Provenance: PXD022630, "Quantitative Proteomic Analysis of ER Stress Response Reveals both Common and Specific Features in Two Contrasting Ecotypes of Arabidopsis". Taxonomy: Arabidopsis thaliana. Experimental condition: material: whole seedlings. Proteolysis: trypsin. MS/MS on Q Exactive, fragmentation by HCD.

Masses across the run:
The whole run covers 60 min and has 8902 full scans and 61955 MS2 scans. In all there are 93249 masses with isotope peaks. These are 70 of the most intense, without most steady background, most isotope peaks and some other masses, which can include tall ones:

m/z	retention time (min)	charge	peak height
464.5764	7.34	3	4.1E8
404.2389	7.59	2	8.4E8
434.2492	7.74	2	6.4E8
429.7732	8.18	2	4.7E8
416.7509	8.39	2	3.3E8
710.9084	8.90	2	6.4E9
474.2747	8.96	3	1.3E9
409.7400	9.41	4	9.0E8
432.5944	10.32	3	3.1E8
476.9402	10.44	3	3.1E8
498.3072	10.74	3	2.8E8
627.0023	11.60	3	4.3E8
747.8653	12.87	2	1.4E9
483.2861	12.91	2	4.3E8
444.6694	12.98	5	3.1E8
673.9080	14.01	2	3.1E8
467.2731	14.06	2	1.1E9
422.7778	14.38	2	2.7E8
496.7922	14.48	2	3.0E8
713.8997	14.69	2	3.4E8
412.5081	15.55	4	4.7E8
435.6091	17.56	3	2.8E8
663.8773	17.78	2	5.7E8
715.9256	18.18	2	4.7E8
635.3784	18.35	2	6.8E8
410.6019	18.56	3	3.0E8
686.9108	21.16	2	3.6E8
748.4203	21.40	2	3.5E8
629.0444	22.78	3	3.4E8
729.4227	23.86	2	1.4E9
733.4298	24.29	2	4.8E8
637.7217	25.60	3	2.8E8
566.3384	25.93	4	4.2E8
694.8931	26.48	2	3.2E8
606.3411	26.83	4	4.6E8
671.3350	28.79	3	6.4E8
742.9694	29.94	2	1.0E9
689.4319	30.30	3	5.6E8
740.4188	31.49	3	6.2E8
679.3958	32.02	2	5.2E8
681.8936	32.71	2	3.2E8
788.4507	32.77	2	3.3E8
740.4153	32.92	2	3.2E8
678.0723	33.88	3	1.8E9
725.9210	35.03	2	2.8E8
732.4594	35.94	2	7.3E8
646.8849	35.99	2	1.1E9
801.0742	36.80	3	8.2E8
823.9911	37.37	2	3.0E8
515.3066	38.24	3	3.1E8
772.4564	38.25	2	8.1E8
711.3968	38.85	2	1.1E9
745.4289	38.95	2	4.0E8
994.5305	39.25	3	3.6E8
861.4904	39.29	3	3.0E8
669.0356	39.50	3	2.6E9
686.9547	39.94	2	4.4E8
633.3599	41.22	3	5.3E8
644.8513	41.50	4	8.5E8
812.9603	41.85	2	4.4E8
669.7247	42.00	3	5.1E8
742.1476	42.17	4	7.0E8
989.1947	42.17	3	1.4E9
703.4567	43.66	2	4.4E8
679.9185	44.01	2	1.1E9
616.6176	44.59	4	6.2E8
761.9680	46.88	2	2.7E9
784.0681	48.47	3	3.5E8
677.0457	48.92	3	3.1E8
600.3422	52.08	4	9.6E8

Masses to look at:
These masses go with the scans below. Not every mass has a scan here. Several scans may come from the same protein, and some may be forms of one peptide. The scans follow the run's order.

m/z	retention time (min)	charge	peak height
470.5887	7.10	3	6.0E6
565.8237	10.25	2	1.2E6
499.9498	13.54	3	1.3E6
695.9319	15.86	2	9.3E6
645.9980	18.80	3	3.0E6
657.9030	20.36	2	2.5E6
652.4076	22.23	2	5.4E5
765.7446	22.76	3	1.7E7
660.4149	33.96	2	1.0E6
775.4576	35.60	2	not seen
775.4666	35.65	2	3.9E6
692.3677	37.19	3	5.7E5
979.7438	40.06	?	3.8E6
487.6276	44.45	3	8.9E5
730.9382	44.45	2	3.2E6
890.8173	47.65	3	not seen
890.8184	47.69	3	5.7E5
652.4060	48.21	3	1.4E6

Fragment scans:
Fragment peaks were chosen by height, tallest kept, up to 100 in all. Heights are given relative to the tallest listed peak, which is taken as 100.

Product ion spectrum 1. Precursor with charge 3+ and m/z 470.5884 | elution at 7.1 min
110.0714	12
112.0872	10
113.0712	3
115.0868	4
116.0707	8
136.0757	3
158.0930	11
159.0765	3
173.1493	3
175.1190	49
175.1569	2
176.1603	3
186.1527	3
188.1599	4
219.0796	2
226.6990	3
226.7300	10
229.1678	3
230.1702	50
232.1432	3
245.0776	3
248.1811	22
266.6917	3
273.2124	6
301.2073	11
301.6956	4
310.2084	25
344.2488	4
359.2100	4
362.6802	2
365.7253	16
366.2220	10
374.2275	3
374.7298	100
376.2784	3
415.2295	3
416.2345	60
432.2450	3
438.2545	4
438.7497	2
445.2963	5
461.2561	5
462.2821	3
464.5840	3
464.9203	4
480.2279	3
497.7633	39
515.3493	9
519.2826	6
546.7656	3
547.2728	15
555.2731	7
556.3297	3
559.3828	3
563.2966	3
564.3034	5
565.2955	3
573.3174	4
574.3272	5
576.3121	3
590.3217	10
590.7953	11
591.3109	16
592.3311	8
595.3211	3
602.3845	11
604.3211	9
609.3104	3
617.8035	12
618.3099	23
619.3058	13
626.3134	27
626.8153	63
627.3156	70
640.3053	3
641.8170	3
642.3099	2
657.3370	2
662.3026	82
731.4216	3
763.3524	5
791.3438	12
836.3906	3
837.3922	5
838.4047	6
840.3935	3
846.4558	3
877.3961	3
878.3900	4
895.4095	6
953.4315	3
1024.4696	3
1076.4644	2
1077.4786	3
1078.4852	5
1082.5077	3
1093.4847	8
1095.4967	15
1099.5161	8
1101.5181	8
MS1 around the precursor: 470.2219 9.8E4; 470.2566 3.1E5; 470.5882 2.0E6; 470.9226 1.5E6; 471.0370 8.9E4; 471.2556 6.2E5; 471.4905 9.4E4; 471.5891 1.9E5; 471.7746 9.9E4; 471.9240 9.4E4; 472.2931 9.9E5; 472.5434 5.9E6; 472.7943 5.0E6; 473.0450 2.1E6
Interpretation: [TMT6plex]-ADMDESK[TMT6plex]R
Match confidence: 90%
Close rivals: -
Fragment assignments: 112.0872 = Imm-R-17, 158.0930 = y(1)-17, 175.1190 = y(1), 230.1702 = whole tag, 245.0776 = internal DE, 266.6917 = y(2)^2, 273.2124 = a(1), 301.2073 = b(1), 301.6956 = y(3)-17^2, 310.2084 = y(3)^2, 365.7253 = y(4)-18^2, 366.2220 = y(4)-18^2+i, 374.7298 = y(4)^2, 416.2345 = b(2), 432.2450 = y(5)^2, 445.2963 = internal SK[TMT6plex], 464.5840 = p-18^3, 464.9203 = p-18^3+i, 497.7633 = y(6)^2, 515.3493 = y(2)-17, 519.2826 = a(3), 546.7656 = y(7)-17^2, 547.2728 = b(3), 555.2731 = y(7)^2, 602.3845 = y(3)-17, 609.3104 = b(7)-18^2, 662.3026 = b(4), 731.4216 = y(4)-17, 763.3524 = a(5), 791.3438 = b(5), 846.4558 = y(5)-17

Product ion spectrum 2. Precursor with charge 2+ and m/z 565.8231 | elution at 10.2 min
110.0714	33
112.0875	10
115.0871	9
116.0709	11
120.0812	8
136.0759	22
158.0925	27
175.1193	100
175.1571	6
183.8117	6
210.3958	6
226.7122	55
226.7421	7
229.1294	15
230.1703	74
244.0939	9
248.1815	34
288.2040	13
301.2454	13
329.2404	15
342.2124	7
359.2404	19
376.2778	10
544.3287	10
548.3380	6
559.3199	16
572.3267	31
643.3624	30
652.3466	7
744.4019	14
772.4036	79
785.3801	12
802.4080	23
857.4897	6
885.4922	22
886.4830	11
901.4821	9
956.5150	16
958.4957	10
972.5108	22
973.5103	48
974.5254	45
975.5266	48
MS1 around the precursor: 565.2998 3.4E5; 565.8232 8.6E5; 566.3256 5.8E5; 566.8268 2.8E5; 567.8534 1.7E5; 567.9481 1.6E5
Interpretation: [TMT6plex]-VNEAELAR
Match confidence: 85%
Close rivals: -
Fragment assignments: 112.0875 = Imm-R-17, 158.0925 = y(1)-17, 175.1193 = y(1), 229.1294 = y(2)-17, 230.1703 = whole tag, 244.0939 = internal NE, 301.2454 = a(1), 329.2404 = b(1), 342.2124 = y(3)-17, 359.2404 = y(3), 544.3287 = a(3), 559.3199 = y(5), 572.3267 = b(3), 643.3624 = b(4), 744.4019 = a(5), 772.4036 = b(5), 785.3801 = y(7)-17, 802.4080 = y(7), 857.4897 = a(6), 885.4922 = b(6), 886.4830 = b(6)+i, 956.5150 = b(7)

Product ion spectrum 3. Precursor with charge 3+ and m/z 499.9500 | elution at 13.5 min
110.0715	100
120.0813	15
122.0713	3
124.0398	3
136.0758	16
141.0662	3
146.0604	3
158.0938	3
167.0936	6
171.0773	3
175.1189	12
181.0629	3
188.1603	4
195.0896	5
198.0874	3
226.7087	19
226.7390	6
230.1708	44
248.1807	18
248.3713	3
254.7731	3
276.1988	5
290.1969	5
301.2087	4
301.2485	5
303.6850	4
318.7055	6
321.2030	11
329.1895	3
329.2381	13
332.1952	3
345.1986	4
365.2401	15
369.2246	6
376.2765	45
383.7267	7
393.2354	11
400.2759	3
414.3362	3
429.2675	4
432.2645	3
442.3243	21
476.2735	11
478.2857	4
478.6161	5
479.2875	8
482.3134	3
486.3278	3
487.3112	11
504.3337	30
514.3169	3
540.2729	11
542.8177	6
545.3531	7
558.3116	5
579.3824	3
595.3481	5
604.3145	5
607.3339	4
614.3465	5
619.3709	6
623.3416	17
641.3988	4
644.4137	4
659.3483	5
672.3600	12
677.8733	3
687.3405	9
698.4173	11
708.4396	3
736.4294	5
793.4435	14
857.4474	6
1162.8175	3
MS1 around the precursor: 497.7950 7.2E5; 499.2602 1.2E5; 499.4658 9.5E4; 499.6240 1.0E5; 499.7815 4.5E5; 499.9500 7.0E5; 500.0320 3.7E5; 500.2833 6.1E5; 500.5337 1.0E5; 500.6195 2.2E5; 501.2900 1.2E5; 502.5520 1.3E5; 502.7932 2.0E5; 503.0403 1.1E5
Interpretation: [TMT6plex]-YM[Oxidation]FIGHQK[TMT6plex]
Match confidence: 99%
Close rivals: -
Fragment assignments: 110.0715 = Imm-H, 120.0813 = Imm-F, 136.0758 = Imm-Y, 167.0936 = internal GH-28, 195.0896 = internal GH, 230.1708 = whole tag, 321.2030 = y(3)^2, 365.2401 = a(1), 376.2765 = y(1), 393.2354 = b(1), 476.2735 = b(2)-64, 478.6161 = p-64^3, 486.3278 = y(2)-18, 487.3112 = y(2)-17, 504.3337 = y(2), 540.2729 = b(2), 623.3416 = b(3)-64, 641.3988 = y(3), 659.3483 = a(3), 687.3405 = b(3), 698.4173 = y(4), 736.4294 = b(4)-64, 793.4435 = b(5)-64, 857.4474 = b(5)

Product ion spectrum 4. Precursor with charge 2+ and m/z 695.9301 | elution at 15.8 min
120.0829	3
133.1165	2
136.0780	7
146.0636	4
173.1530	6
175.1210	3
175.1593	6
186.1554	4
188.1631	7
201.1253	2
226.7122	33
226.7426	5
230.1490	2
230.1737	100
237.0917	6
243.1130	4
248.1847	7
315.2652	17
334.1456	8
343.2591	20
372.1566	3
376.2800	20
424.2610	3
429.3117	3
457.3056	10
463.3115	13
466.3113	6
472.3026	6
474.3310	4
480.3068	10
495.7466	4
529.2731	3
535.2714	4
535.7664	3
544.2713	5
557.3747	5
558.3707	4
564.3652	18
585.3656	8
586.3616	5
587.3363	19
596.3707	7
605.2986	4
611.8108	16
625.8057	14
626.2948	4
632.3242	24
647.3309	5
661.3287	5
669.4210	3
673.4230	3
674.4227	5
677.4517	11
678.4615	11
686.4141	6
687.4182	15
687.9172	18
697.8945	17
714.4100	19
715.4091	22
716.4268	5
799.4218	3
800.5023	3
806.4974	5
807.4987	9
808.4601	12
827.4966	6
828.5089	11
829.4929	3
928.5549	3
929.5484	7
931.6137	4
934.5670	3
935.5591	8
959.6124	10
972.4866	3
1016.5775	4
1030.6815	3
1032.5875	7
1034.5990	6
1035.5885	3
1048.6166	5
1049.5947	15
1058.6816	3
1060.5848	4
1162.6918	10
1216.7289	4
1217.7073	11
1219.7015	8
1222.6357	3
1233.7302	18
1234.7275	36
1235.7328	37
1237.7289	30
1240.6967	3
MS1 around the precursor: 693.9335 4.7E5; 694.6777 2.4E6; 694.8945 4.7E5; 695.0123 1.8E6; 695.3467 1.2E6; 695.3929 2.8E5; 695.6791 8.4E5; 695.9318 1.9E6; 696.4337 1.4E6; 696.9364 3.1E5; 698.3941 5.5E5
Interpretation: [TMT6plex]-LNQEITSK[TMT6plex]
Match confidence: 99%
Close rivals: -
Fragment assignments: 230.1737 = whole tag, 315.2652 = a(1), 343.2591 = b(1), 376.2800 = y(1), 429.3117 = a(2), 457.3056 = b(2), 463.3115 = y(2), 557.3747 = a(3), 564.3652 = y(3), 585.3656 = b(3), 586.3616 = b(3)+i, 677.4517 = y(4), 686.4141 = a(4), 687.4182 = p-17^2, 687.9172 = p-17^2+i, 714.4100 = b(4), 806.4974 = y(5), 827.4966 = b(5), 928.5549 = b(6), 934.5670 = y(6)

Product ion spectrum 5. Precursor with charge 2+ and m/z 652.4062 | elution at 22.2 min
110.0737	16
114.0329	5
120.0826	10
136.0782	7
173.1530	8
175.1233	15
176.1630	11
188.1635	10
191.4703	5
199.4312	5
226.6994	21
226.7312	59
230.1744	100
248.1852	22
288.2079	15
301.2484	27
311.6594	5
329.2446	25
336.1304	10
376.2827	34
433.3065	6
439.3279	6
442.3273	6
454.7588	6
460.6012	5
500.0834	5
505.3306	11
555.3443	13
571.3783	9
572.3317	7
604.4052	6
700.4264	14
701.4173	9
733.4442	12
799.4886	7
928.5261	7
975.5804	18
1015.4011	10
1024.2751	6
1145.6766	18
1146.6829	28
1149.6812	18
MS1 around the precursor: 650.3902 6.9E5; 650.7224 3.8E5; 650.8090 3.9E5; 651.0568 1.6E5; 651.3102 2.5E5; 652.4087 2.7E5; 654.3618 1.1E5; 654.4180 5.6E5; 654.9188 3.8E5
Interpretation: [TMT6plex]-VLEEVEK[TMT6plex]
Match confidence: 99%
Close rivals: -
Fragment assignments: 230.1744 = whole tag, 301.2484 = a(1), 329.2446 = b(1), 376.2827 = y(1), 442.3273 = b(2), 505.3306 = y(2), 571.3783 = b(3), 604.4052 = y(3), 700.4264 = b(4), 733.4442 = y(4), 799.4886 = b(5), 928.5261 = b(6), 975.5804 = y(6)

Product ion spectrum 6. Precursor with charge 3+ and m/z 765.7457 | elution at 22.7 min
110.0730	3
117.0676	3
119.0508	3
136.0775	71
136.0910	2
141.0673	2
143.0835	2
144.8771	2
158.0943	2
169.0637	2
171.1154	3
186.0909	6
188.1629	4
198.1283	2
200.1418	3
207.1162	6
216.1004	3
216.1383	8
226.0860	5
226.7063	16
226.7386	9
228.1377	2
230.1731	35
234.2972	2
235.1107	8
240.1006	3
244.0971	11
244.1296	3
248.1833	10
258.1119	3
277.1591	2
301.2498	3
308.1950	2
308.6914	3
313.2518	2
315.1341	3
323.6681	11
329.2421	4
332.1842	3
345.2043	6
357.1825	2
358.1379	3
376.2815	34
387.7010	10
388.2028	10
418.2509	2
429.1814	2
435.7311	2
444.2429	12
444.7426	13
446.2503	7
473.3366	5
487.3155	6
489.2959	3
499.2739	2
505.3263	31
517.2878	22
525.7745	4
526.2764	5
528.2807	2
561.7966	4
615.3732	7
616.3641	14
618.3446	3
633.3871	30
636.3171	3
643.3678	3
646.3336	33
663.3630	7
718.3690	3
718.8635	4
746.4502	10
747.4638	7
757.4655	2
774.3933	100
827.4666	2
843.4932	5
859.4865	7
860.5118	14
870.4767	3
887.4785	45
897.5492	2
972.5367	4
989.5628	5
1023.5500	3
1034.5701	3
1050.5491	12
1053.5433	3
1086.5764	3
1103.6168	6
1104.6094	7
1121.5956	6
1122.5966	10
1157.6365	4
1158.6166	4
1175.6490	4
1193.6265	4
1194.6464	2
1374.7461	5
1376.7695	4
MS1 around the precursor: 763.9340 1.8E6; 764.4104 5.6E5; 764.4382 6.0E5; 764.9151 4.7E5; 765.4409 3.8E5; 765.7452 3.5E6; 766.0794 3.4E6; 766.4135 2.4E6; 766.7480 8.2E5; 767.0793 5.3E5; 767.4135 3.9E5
Interpretation: [TMT6plex]-DTAEQIYAANENLQEK[TMT6plex]
Match confidence: 99%
Close rivals: -
Fragment assignments: 136.0775 = Imm-Y, 143.0835 = internal AA, 158.0943 = internal AN-28, 186.0909 = internal AN, 200.1418 = internal NL-28, 207.1162 = internal YA-28, 216.1004 = internal NE-28, 226.0860 = internal NE-18, 228.1377 = internal NL, 230.1731 = whole tag, 235.1107 = internal YA, 240.1006 = internal EQ-18, 244.0971 = internal NE, 258.1119 = internal EQ, 277.1591 = internal IY, 308.1950 = y(3)-18^2, 315.1341 = internal ANE, 345.2043 = b(1), 357.1825 = internal ENL, 358.1379 = internal NEN, 376.2815 = y(1), 418.2509 = a(2), 429.1814 = internal ANEN, 446.2503 = b(2), 487.3155 = y(2)-18, 489.2959 = a(3), 499.2739 = b(3)-18, 505.3263 = y(2), 517.2878 = b(3), 615.3732 = y(3)-18, 616.3641 = y(3)-17, 618.3446 = a(4), 633.3871 = y(3), 646.3336 = b(4), 774.3933 = b(5), 843.4932 = y(5)-17, 859.4865 = a(6), 860.5118 = y(5), 887.4785 = b(6), 972.5367 = y(6)-17, 989.5628 = y(6), 1050.5491 = b(7), 1086.5764 = y(7)-17, 1103.6168 = y(7), 1104.6094 = y(7)+i, 1121.5956 = b(8), 1157.6365 = y(8)-17

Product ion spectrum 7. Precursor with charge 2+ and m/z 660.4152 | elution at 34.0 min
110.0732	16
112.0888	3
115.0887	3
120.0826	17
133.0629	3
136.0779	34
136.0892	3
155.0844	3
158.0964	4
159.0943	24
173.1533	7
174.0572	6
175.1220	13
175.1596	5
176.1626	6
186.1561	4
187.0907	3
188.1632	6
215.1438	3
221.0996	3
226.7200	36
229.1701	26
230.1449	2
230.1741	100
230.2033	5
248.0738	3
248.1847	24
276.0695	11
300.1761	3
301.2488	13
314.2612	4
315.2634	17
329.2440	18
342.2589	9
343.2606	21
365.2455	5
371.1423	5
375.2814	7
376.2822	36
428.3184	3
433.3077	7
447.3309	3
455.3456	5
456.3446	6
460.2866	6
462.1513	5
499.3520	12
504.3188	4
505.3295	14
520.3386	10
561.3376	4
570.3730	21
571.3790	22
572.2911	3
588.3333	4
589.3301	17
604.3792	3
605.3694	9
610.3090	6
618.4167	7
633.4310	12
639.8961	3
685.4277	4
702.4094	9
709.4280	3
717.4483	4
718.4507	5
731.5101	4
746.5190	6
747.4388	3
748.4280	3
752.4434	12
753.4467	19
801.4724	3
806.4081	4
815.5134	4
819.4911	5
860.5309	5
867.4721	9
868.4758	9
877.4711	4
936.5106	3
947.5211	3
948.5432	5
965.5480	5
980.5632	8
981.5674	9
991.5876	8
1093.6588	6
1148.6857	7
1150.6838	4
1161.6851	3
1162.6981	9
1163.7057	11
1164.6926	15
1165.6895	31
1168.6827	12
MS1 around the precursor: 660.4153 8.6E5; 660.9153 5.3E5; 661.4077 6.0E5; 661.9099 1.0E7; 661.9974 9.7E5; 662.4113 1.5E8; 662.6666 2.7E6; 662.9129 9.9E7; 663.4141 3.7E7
Interpretation: [TMT6plex]-VMEILEK[TMT6plex]
Match confidence: 99%
Close rivals: -
Fragment assignments: 230.1741 = whole tag, 301.2488 = a(1), 329.2440 = b(1), 376.2822 = y(1), 460.2866 = b(2), 505.3295 = y(2), 561.3376 = a(3), 589.3301 = b(3), 618.4167 = y(3), 702.4094 = b(4), 731.5101 = y(4), 815.5134 = b(5), 860.5309 = y(5), 991.5876 = y(6)

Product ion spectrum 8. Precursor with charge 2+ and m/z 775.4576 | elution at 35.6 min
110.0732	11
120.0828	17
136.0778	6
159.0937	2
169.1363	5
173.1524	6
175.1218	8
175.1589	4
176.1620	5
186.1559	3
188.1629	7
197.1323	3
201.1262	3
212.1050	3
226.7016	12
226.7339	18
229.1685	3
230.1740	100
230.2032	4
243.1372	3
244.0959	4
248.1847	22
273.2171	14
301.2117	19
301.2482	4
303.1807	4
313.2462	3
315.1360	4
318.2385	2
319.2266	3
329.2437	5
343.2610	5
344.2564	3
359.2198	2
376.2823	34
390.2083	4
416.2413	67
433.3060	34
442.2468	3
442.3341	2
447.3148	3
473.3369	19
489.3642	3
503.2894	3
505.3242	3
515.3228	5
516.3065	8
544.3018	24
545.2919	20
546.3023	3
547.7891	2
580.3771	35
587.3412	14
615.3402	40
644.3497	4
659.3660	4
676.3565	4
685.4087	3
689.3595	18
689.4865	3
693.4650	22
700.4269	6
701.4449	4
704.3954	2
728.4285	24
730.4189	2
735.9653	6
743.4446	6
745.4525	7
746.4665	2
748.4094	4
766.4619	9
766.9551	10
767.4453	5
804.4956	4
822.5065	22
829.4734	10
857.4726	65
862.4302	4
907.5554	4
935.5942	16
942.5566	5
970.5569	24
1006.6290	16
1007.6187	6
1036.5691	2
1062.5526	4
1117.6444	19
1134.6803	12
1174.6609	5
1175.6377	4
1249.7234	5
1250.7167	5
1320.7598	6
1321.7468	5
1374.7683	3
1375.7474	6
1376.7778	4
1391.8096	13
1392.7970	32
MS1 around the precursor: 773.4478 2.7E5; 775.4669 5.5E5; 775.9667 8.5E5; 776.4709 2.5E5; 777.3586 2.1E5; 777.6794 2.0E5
Interpretation: [TMT6plex]-ADQALEIFGK[TMT6plex]
Match confidence: 99%
Close rivals: -
Fragment assignments: 120.0828 = Imm-F, 230.1740 = whole tag, 243.1372 = internal LE, 244.0959 = internal DQ, 273.2171 = a(1), 301.2117 = b(1), 315.1360 = internal DQA, 376.2823 = y(1), 390.2083 = internal EIF, 416.2413 = b(2), 433.3060 = y(2), 503.2894 = internal LEIF, 516.3065 = a(3), 544.3018 = b(3), 580.3771 = y(3), 587.3412 = a(4), 615.3402 = b(4), 693.4650 = y(4), 700.4269 = a(5), 728.4285 = b(5), 766.4619 = p-18^2, 766.9551 = p-17^2, 767.4453 = p-17^2+i, 804.4956 = y(5)-18, 822.5065 = y(5), 829.4734 = a(6), 857.4726 = b(6), 935.5942 = y(6), 942.5566 = a(7), 970.5569 = b(7), 1006.6290 = y(7), 1007.6187 = y(7)+i, 1134.6803 = y(8), 1174.6609 = b(9), 1249.7234 = y(9), 1250.7167 = y(9)+i

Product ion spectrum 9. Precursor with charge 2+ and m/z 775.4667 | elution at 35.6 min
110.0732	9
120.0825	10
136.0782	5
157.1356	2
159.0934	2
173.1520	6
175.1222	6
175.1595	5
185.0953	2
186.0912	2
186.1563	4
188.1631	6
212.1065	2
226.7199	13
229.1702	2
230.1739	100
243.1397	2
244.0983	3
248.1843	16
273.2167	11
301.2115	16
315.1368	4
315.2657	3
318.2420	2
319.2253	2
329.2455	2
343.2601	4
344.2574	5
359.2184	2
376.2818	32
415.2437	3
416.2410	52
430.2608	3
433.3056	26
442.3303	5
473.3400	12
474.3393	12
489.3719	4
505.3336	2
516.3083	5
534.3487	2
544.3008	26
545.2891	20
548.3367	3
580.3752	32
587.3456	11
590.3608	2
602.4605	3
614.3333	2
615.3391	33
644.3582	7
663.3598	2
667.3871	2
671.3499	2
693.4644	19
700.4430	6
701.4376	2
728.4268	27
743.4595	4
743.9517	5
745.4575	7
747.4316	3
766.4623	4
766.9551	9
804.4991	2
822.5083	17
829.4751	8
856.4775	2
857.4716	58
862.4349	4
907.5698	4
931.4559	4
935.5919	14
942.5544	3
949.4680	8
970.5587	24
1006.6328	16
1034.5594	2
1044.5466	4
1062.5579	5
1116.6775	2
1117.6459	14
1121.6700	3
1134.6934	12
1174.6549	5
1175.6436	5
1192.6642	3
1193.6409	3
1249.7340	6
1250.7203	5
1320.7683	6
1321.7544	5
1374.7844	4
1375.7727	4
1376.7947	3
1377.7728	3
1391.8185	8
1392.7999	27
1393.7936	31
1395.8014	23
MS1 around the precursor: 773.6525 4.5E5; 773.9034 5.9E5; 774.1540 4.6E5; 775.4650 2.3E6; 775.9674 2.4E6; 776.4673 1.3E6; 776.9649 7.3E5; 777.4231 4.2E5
Same precursor as scan 8 and at about the same time. The peaks in common include that scan's y(2), y(3), y(4), y(5), y(6), y(7), y(8) and y(9).
Interpretation: [TMT6plex]-ADQALEIFGK[TMT6plex]
Match confidence: 99%
Close rivals: -
Fragment assignments: 120.0825 = Imm-F, 230.1739 = whole tag, 243.1397 = internal LE, 244.0983 = internal DQ, 273.2167 = a(1), 301.2115 = b(1), 315.1368 = internal DQA, 376.2818 = y(1), 416.2410 = b(2), 433.3056 = y(2), 516.3083 = a(3), 544.3008 = b(3), 580.3752 = y(3), 587.3456 = a(4), 615.3391 = b(4), 693.4644 = y(4), 728.4268 = b(5), 766.4623 = p-18^2, 766.9551 = p-17^2, 804.4991 = y(5)-18, 822.5083 = y(5), 829.4751 = a(6), 857.4716 = b(6), 935.5919 = y(6), 942.5544 = a(7), 970.5587 = b(7), 1006.6328 = y(7), 1116.6775 = y(8)-18, 1134.6934 = y(8), 1174.6549 = b(9), 1175.6436 = b(9)+i, 1249.7340 = y(9), 1250.7203 = y(9)+i

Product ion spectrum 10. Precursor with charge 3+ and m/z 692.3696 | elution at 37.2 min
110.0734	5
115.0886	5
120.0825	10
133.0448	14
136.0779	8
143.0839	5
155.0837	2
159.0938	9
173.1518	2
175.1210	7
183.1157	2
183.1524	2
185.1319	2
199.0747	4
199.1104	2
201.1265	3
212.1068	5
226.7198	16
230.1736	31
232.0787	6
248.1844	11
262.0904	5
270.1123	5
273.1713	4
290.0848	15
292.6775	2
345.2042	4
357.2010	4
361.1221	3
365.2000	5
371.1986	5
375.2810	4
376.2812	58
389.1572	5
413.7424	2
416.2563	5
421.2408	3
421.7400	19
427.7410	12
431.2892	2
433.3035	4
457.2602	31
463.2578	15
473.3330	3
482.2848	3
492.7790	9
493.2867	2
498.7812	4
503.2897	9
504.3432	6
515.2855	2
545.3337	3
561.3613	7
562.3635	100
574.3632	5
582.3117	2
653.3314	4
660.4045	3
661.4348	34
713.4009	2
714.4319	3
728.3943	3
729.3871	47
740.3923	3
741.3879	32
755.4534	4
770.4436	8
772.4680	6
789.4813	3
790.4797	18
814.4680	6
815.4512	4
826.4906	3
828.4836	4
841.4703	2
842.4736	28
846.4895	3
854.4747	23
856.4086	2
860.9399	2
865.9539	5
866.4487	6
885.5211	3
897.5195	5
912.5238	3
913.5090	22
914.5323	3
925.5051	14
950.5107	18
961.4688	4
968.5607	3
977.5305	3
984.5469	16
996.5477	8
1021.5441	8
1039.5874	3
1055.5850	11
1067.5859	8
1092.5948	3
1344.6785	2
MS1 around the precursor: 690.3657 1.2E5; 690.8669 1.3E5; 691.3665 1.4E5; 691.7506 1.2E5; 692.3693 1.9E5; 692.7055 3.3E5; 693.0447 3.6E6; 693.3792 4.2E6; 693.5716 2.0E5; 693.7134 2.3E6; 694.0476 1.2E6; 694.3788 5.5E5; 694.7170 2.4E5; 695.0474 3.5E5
Interpretation: ELAAARELAAEESDGSVK[TMT6plex]
Match confidence: 60%
Close rivals: -
Fragment assignments: 230.1736 = whole tag, 371.1986 = b(7)^2, 376.2812 = y(1), 427.7410 = b(8)^2, 463.2578 = b(9)^2, 498.7812 = b(10)^2, 713.4009 = a(7), 741.3879 = b(7), 826.4906 = a(8), 854.4747 = b(8), 897.5195 = a(9), 925.5051 = b(9), 950.5107 = y(7), 968.5607 = a(10), 996.5477 = b(10)

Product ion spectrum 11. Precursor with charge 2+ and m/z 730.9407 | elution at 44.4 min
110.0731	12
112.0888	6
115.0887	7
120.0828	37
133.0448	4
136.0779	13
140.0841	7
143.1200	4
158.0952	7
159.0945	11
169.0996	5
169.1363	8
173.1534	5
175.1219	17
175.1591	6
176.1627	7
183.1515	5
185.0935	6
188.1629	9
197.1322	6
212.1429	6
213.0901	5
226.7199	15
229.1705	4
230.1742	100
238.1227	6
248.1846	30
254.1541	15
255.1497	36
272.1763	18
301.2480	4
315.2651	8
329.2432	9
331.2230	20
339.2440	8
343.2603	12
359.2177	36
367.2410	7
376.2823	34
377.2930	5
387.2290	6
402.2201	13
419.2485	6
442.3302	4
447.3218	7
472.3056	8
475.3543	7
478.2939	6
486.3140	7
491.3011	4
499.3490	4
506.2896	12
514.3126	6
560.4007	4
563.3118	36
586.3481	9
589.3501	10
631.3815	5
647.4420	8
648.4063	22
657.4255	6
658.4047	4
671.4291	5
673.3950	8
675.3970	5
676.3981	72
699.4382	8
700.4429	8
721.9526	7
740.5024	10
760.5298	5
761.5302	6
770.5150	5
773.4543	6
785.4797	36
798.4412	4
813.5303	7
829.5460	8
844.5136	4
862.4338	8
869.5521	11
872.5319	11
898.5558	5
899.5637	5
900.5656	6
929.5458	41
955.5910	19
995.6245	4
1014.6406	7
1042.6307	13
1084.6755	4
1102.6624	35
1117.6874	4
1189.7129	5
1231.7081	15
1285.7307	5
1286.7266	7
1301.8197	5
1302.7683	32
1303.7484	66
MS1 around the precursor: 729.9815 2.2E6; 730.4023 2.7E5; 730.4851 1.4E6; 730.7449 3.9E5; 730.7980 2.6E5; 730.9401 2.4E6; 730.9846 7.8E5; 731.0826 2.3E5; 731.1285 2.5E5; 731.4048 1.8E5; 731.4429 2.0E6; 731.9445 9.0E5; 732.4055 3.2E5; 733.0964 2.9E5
Interpretation: [TMT6plex]-EFGLPVGIFPR
Match confidence: 99%
Close rivals: -
Fragment assignments: 112.0888 = Imm-R-17, 120.0828 = Imm-F, 158.0952 = y(1)-17, 175.1219 = y(1), 230.1742 = whole tag, 254.1541 = internal PVG, 255.1497 = y(2)-17, 272.1763 = y(2), 331.2230 = a(1), 359.2177 = b(1), 367.2410 = internal GLPV, 402.2201 = y(3)-17, 419.2485 = y(3), 478.2939 = y(9)^2, 506.2896 = b(2), 514.3126 = internal PVGIF, 563.3118 = b(3), 589.3501 = y(5), 648.4063 = a(4), 676.3981 = b(4), 773.4543 = b(5), 785.4797 = y(7), 872.5319 = b(6), 898.5558 = y(8), 929.5458 = b(7), 955.5910 = y(9), 1014.6406 = a(8), 1042.6307 = b(8), 1102.6624 = y(10), 1189.7129 = b(9)
Likely interfering peptide: [TMT6plex]-LENLLSLAK[TMT6plex] (2+), giving 376.2823 = y(1), 447.3218 = y(2), 472.3056 = b(2), 560.4007 = y(3), 586.3481 = b(3), 647.4420 = y(4), 699.4382 = b(4), 760.5298 = y(5), 899.5637 = b(6)

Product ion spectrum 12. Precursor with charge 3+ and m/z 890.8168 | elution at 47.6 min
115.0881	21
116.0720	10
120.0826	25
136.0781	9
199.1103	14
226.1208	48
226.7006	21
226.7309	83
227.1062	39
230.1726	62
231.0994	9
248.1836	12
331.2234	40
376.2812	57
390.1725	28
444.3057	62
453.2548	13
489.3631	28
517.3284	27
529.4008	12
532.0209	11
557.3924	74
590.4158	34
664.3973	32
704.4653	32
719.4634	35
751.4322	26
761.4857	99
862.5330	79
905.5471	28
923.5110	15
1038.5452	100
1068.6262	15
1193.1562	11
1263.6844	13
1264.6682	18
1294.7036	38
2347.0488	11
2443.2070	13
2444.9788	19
Interpretation: [TMT6plex]-SSLFSATDPQIPEYWETLK[TMT6plex]
Match confidence: 99%
Close rivals: -
Fragment assignments: 120.0826 = Imm-F, 136.0781 = Imm-Y, 230.1726 = whole tag, 376.2812 = y(1), 390.1725 = internal PEY, 489.3631 = y(2), 517.3284 = b(3), 590.4158 = y(3), 664.3973 = b(4), 719.4634 = y(4), 751.4322 = b(5), 905.5471 = y(5), 923.5110 = b(7), 1038.5452 = b(8), 1068.6262 = y(6), 1263.6844 = b(10), 1264.6682 = b(10)+i, 1294.7036 = y(8)

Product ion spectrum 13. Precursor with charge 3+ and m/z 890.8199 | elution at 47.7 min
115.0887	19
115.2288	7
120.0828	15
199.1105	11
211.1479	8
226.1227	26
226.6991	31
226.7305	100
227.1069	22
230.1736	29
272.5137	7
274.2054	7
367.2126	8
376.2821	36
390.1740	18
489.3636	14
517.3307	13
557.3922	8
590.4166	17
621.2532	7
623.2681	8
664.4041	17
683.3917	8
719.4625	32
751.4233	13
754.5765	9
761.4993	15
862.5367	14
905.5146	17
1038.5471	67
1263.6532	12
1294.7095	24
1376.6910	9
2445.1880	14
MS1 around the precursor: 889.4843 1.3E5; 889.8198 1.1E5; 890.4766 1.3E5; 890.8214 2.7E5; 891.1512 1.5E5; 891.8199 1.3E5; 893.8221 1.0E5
The same precursor as scan 12 and at about the same time. The peaks in common include that scan's b(4), b(5), b(8), y(1), y(2), y(3), y(4) and y(8).
Interpretation: [TMT6plex]-SSLFSATDPQIPEYWETLK[TMT6plex]
Match confidence: 99%
Close rivals: -
Fragment assignments: 120.0828 = Imm-F, 199.1105 = internal PE-28, 211.1479 = internal IP, 226.1227 = internal PQ, 227.1069 = internal PE, 230.1736 = whole tag, 376.2821 = y(1), 390.1740 = internal PEY, 489.3636 = y(2), 517.3307 = b(3), 590.4166 = y(3), 664.4041 = b(4), 719.4625 = y(4), 751.4233 = b(5), 905.5146 = y(5), 1038.5471 = b(8), 1263.6532 = b(10), 1294.7095 = y(8), 1376.6910 = b(11)

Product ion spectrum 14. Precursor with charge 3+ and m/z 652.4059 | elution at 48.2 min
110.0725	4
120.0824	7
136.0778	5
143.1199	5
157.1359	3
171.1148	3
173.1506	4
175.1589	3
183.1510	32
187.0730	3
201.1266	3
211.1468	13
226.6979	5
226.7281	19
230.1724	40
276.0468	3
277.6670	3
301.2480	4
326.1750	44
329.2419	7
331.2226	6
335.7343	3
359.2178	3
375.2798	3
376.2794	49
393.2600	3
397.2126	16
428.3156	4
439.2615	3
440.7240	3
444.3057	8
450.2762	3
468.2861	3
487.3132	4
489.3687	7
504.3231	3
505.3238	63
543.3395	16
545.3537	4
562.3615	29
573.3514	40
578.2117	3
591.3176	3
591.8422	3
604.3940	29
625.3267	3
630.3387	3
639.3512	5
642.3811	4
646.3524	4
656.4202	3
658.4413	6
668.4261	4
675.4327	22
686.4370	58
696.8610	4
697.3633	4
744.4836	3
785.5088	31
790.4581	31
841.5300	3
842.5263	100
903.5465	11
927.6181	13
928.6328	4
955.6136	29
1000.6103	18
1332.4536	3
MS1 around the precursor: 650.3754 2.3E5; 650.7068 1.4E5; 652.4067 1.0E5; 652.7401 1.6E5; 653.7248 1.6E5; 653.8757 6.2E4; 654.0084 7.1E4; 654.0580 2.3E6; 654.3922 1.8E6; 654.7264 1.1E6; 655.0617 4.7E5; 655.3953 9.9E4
Interpretation: [TMT6plex]-TLELVGLPLDAVEK[TMT6plex]
Match confidence: 99%
Close rivals: -
Fragment assignments: 143.1199 = internal GL-28, 171.1148 = internal GL, 183.1510 = internal LP-28, 187.0730 = internal DA, 211.1468 = internal LP, 230.1724 = whole tag, 326.1750 = internal PLD, 331.2226 = b(1), 376.2794 = y(1), 397.2126 = internal PLDA, 439.2615 = internal LPLD, 444.3057 = b(2), 487.3132 = y(2)-18, 505.3238 = y(2), 545.3537 = a(3), 573.3514 = b(3), 604.3940 = y(3), 625.3267 = internal PLDAVE, 658.4413 = a(4), 668.4261 = b(4)-18, 675.4327 = y(4), 686.4370 = b(4), 785.5088 = b(5), 790.4581 = y(5), 842.5263 = b(6), 903.5465 = y(6), 927.6181 = a(7), 928.6328 = a(7)+i, 955.6136 = b(7), 1000.6103 = y(7)

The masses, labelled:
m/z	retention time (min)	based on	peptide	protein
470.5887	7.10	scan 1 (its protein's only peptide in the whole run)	[TMT6plex]-ADMDESK[TMT6plex]R	RABE1A (or a close relative) (rests on one peptide)
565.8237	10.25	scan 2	[TMT6plex]-VNEAELAR	SEC5A (or a close relative)
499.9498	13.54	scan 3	[TMT6plex]-YM[Oxidation]FIGHQK[TMT6plex]	CAC3
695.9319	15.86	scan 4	[TMT6plex]-LNQEITSK[TMT6plex]	CAC3
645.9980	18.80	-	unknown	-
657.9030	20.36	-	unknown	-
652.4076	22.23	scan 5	[TMT6plex]-VLEEVEK[TMT6plex]	SEC5A (or a close relative)
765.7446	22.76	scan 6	[TMT6plex]-DTAEQIYAANENLQEK[TMT6plex]	CAC3
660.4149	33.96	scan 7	[TMT6plex]-VMEILEK[TMT6plex]	At3g04760
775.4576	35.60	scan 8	[TMT6plex]-ADQALEIFGK[TMT6plex]	At3g04760
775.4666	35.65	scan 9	[TMT6plex]-ADQALEIFGK[TMT6plex]	At3g04760
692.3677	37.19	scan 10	ELAAARELAAEESDGSVK[TMT6plex] (uncertain)	CAC3, if the peptide is right
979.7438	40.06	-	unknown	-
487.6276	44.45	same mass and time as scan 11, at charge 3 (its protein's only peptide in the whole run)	[TMT6plex]-EFGLPVGIFPR	T16O11.17 (rests on one peptide)
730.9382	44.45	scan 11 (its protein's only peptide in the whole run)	[TMT6plex]-EFGLPVGIFPR	T16O11.17 (rests on one peptide)
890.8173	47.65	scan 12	[TMT6plex]-SSLFSATDPQIPEYWETLK[TMT6plex]	FEY
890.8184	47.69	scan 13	[TMT6plex]-SSLFSATDPQIPEYWETLK[TMT6plex]	FEY
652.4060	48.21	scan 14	[TMT6plex]-TLELVGLPLDAVEK[TMT6plex]	FEY

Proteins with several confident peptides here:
- Scans 2 and 5: 2 peptides of Exocyst complex component SEC5A (SEC5A, Q8S3U9). These scans cover residues 138-145 and 390-396 of its 1090 residues. Each could also come from a close relative.
- Scans 3, 4 and 6: 3 peptides of Acetyl-coenzyme A carboxylase carboxyl transferase subunit alpha, chloroplastic (CAC3, Q9LD43). These scans cover residues 202-209, 636-651 and 655-662 of its 769 residues. Scan 10 may belong here too.
- Scans 7, 8 and 9: 2 peptides of Pentatricopeptide repeat-containing protein At3g04760, chloroplastic (At3g04760, Q9SR00). These scans cover residues 146-152 and 419-428 of its 602 residues.
- Scans 12, 13 and 14: 2 peptides of Dehydrogenase/reductase SDR family member FEY (FEY, F4JJR8). These scans cover residues 293-311 and 347-360 of its 376 residues.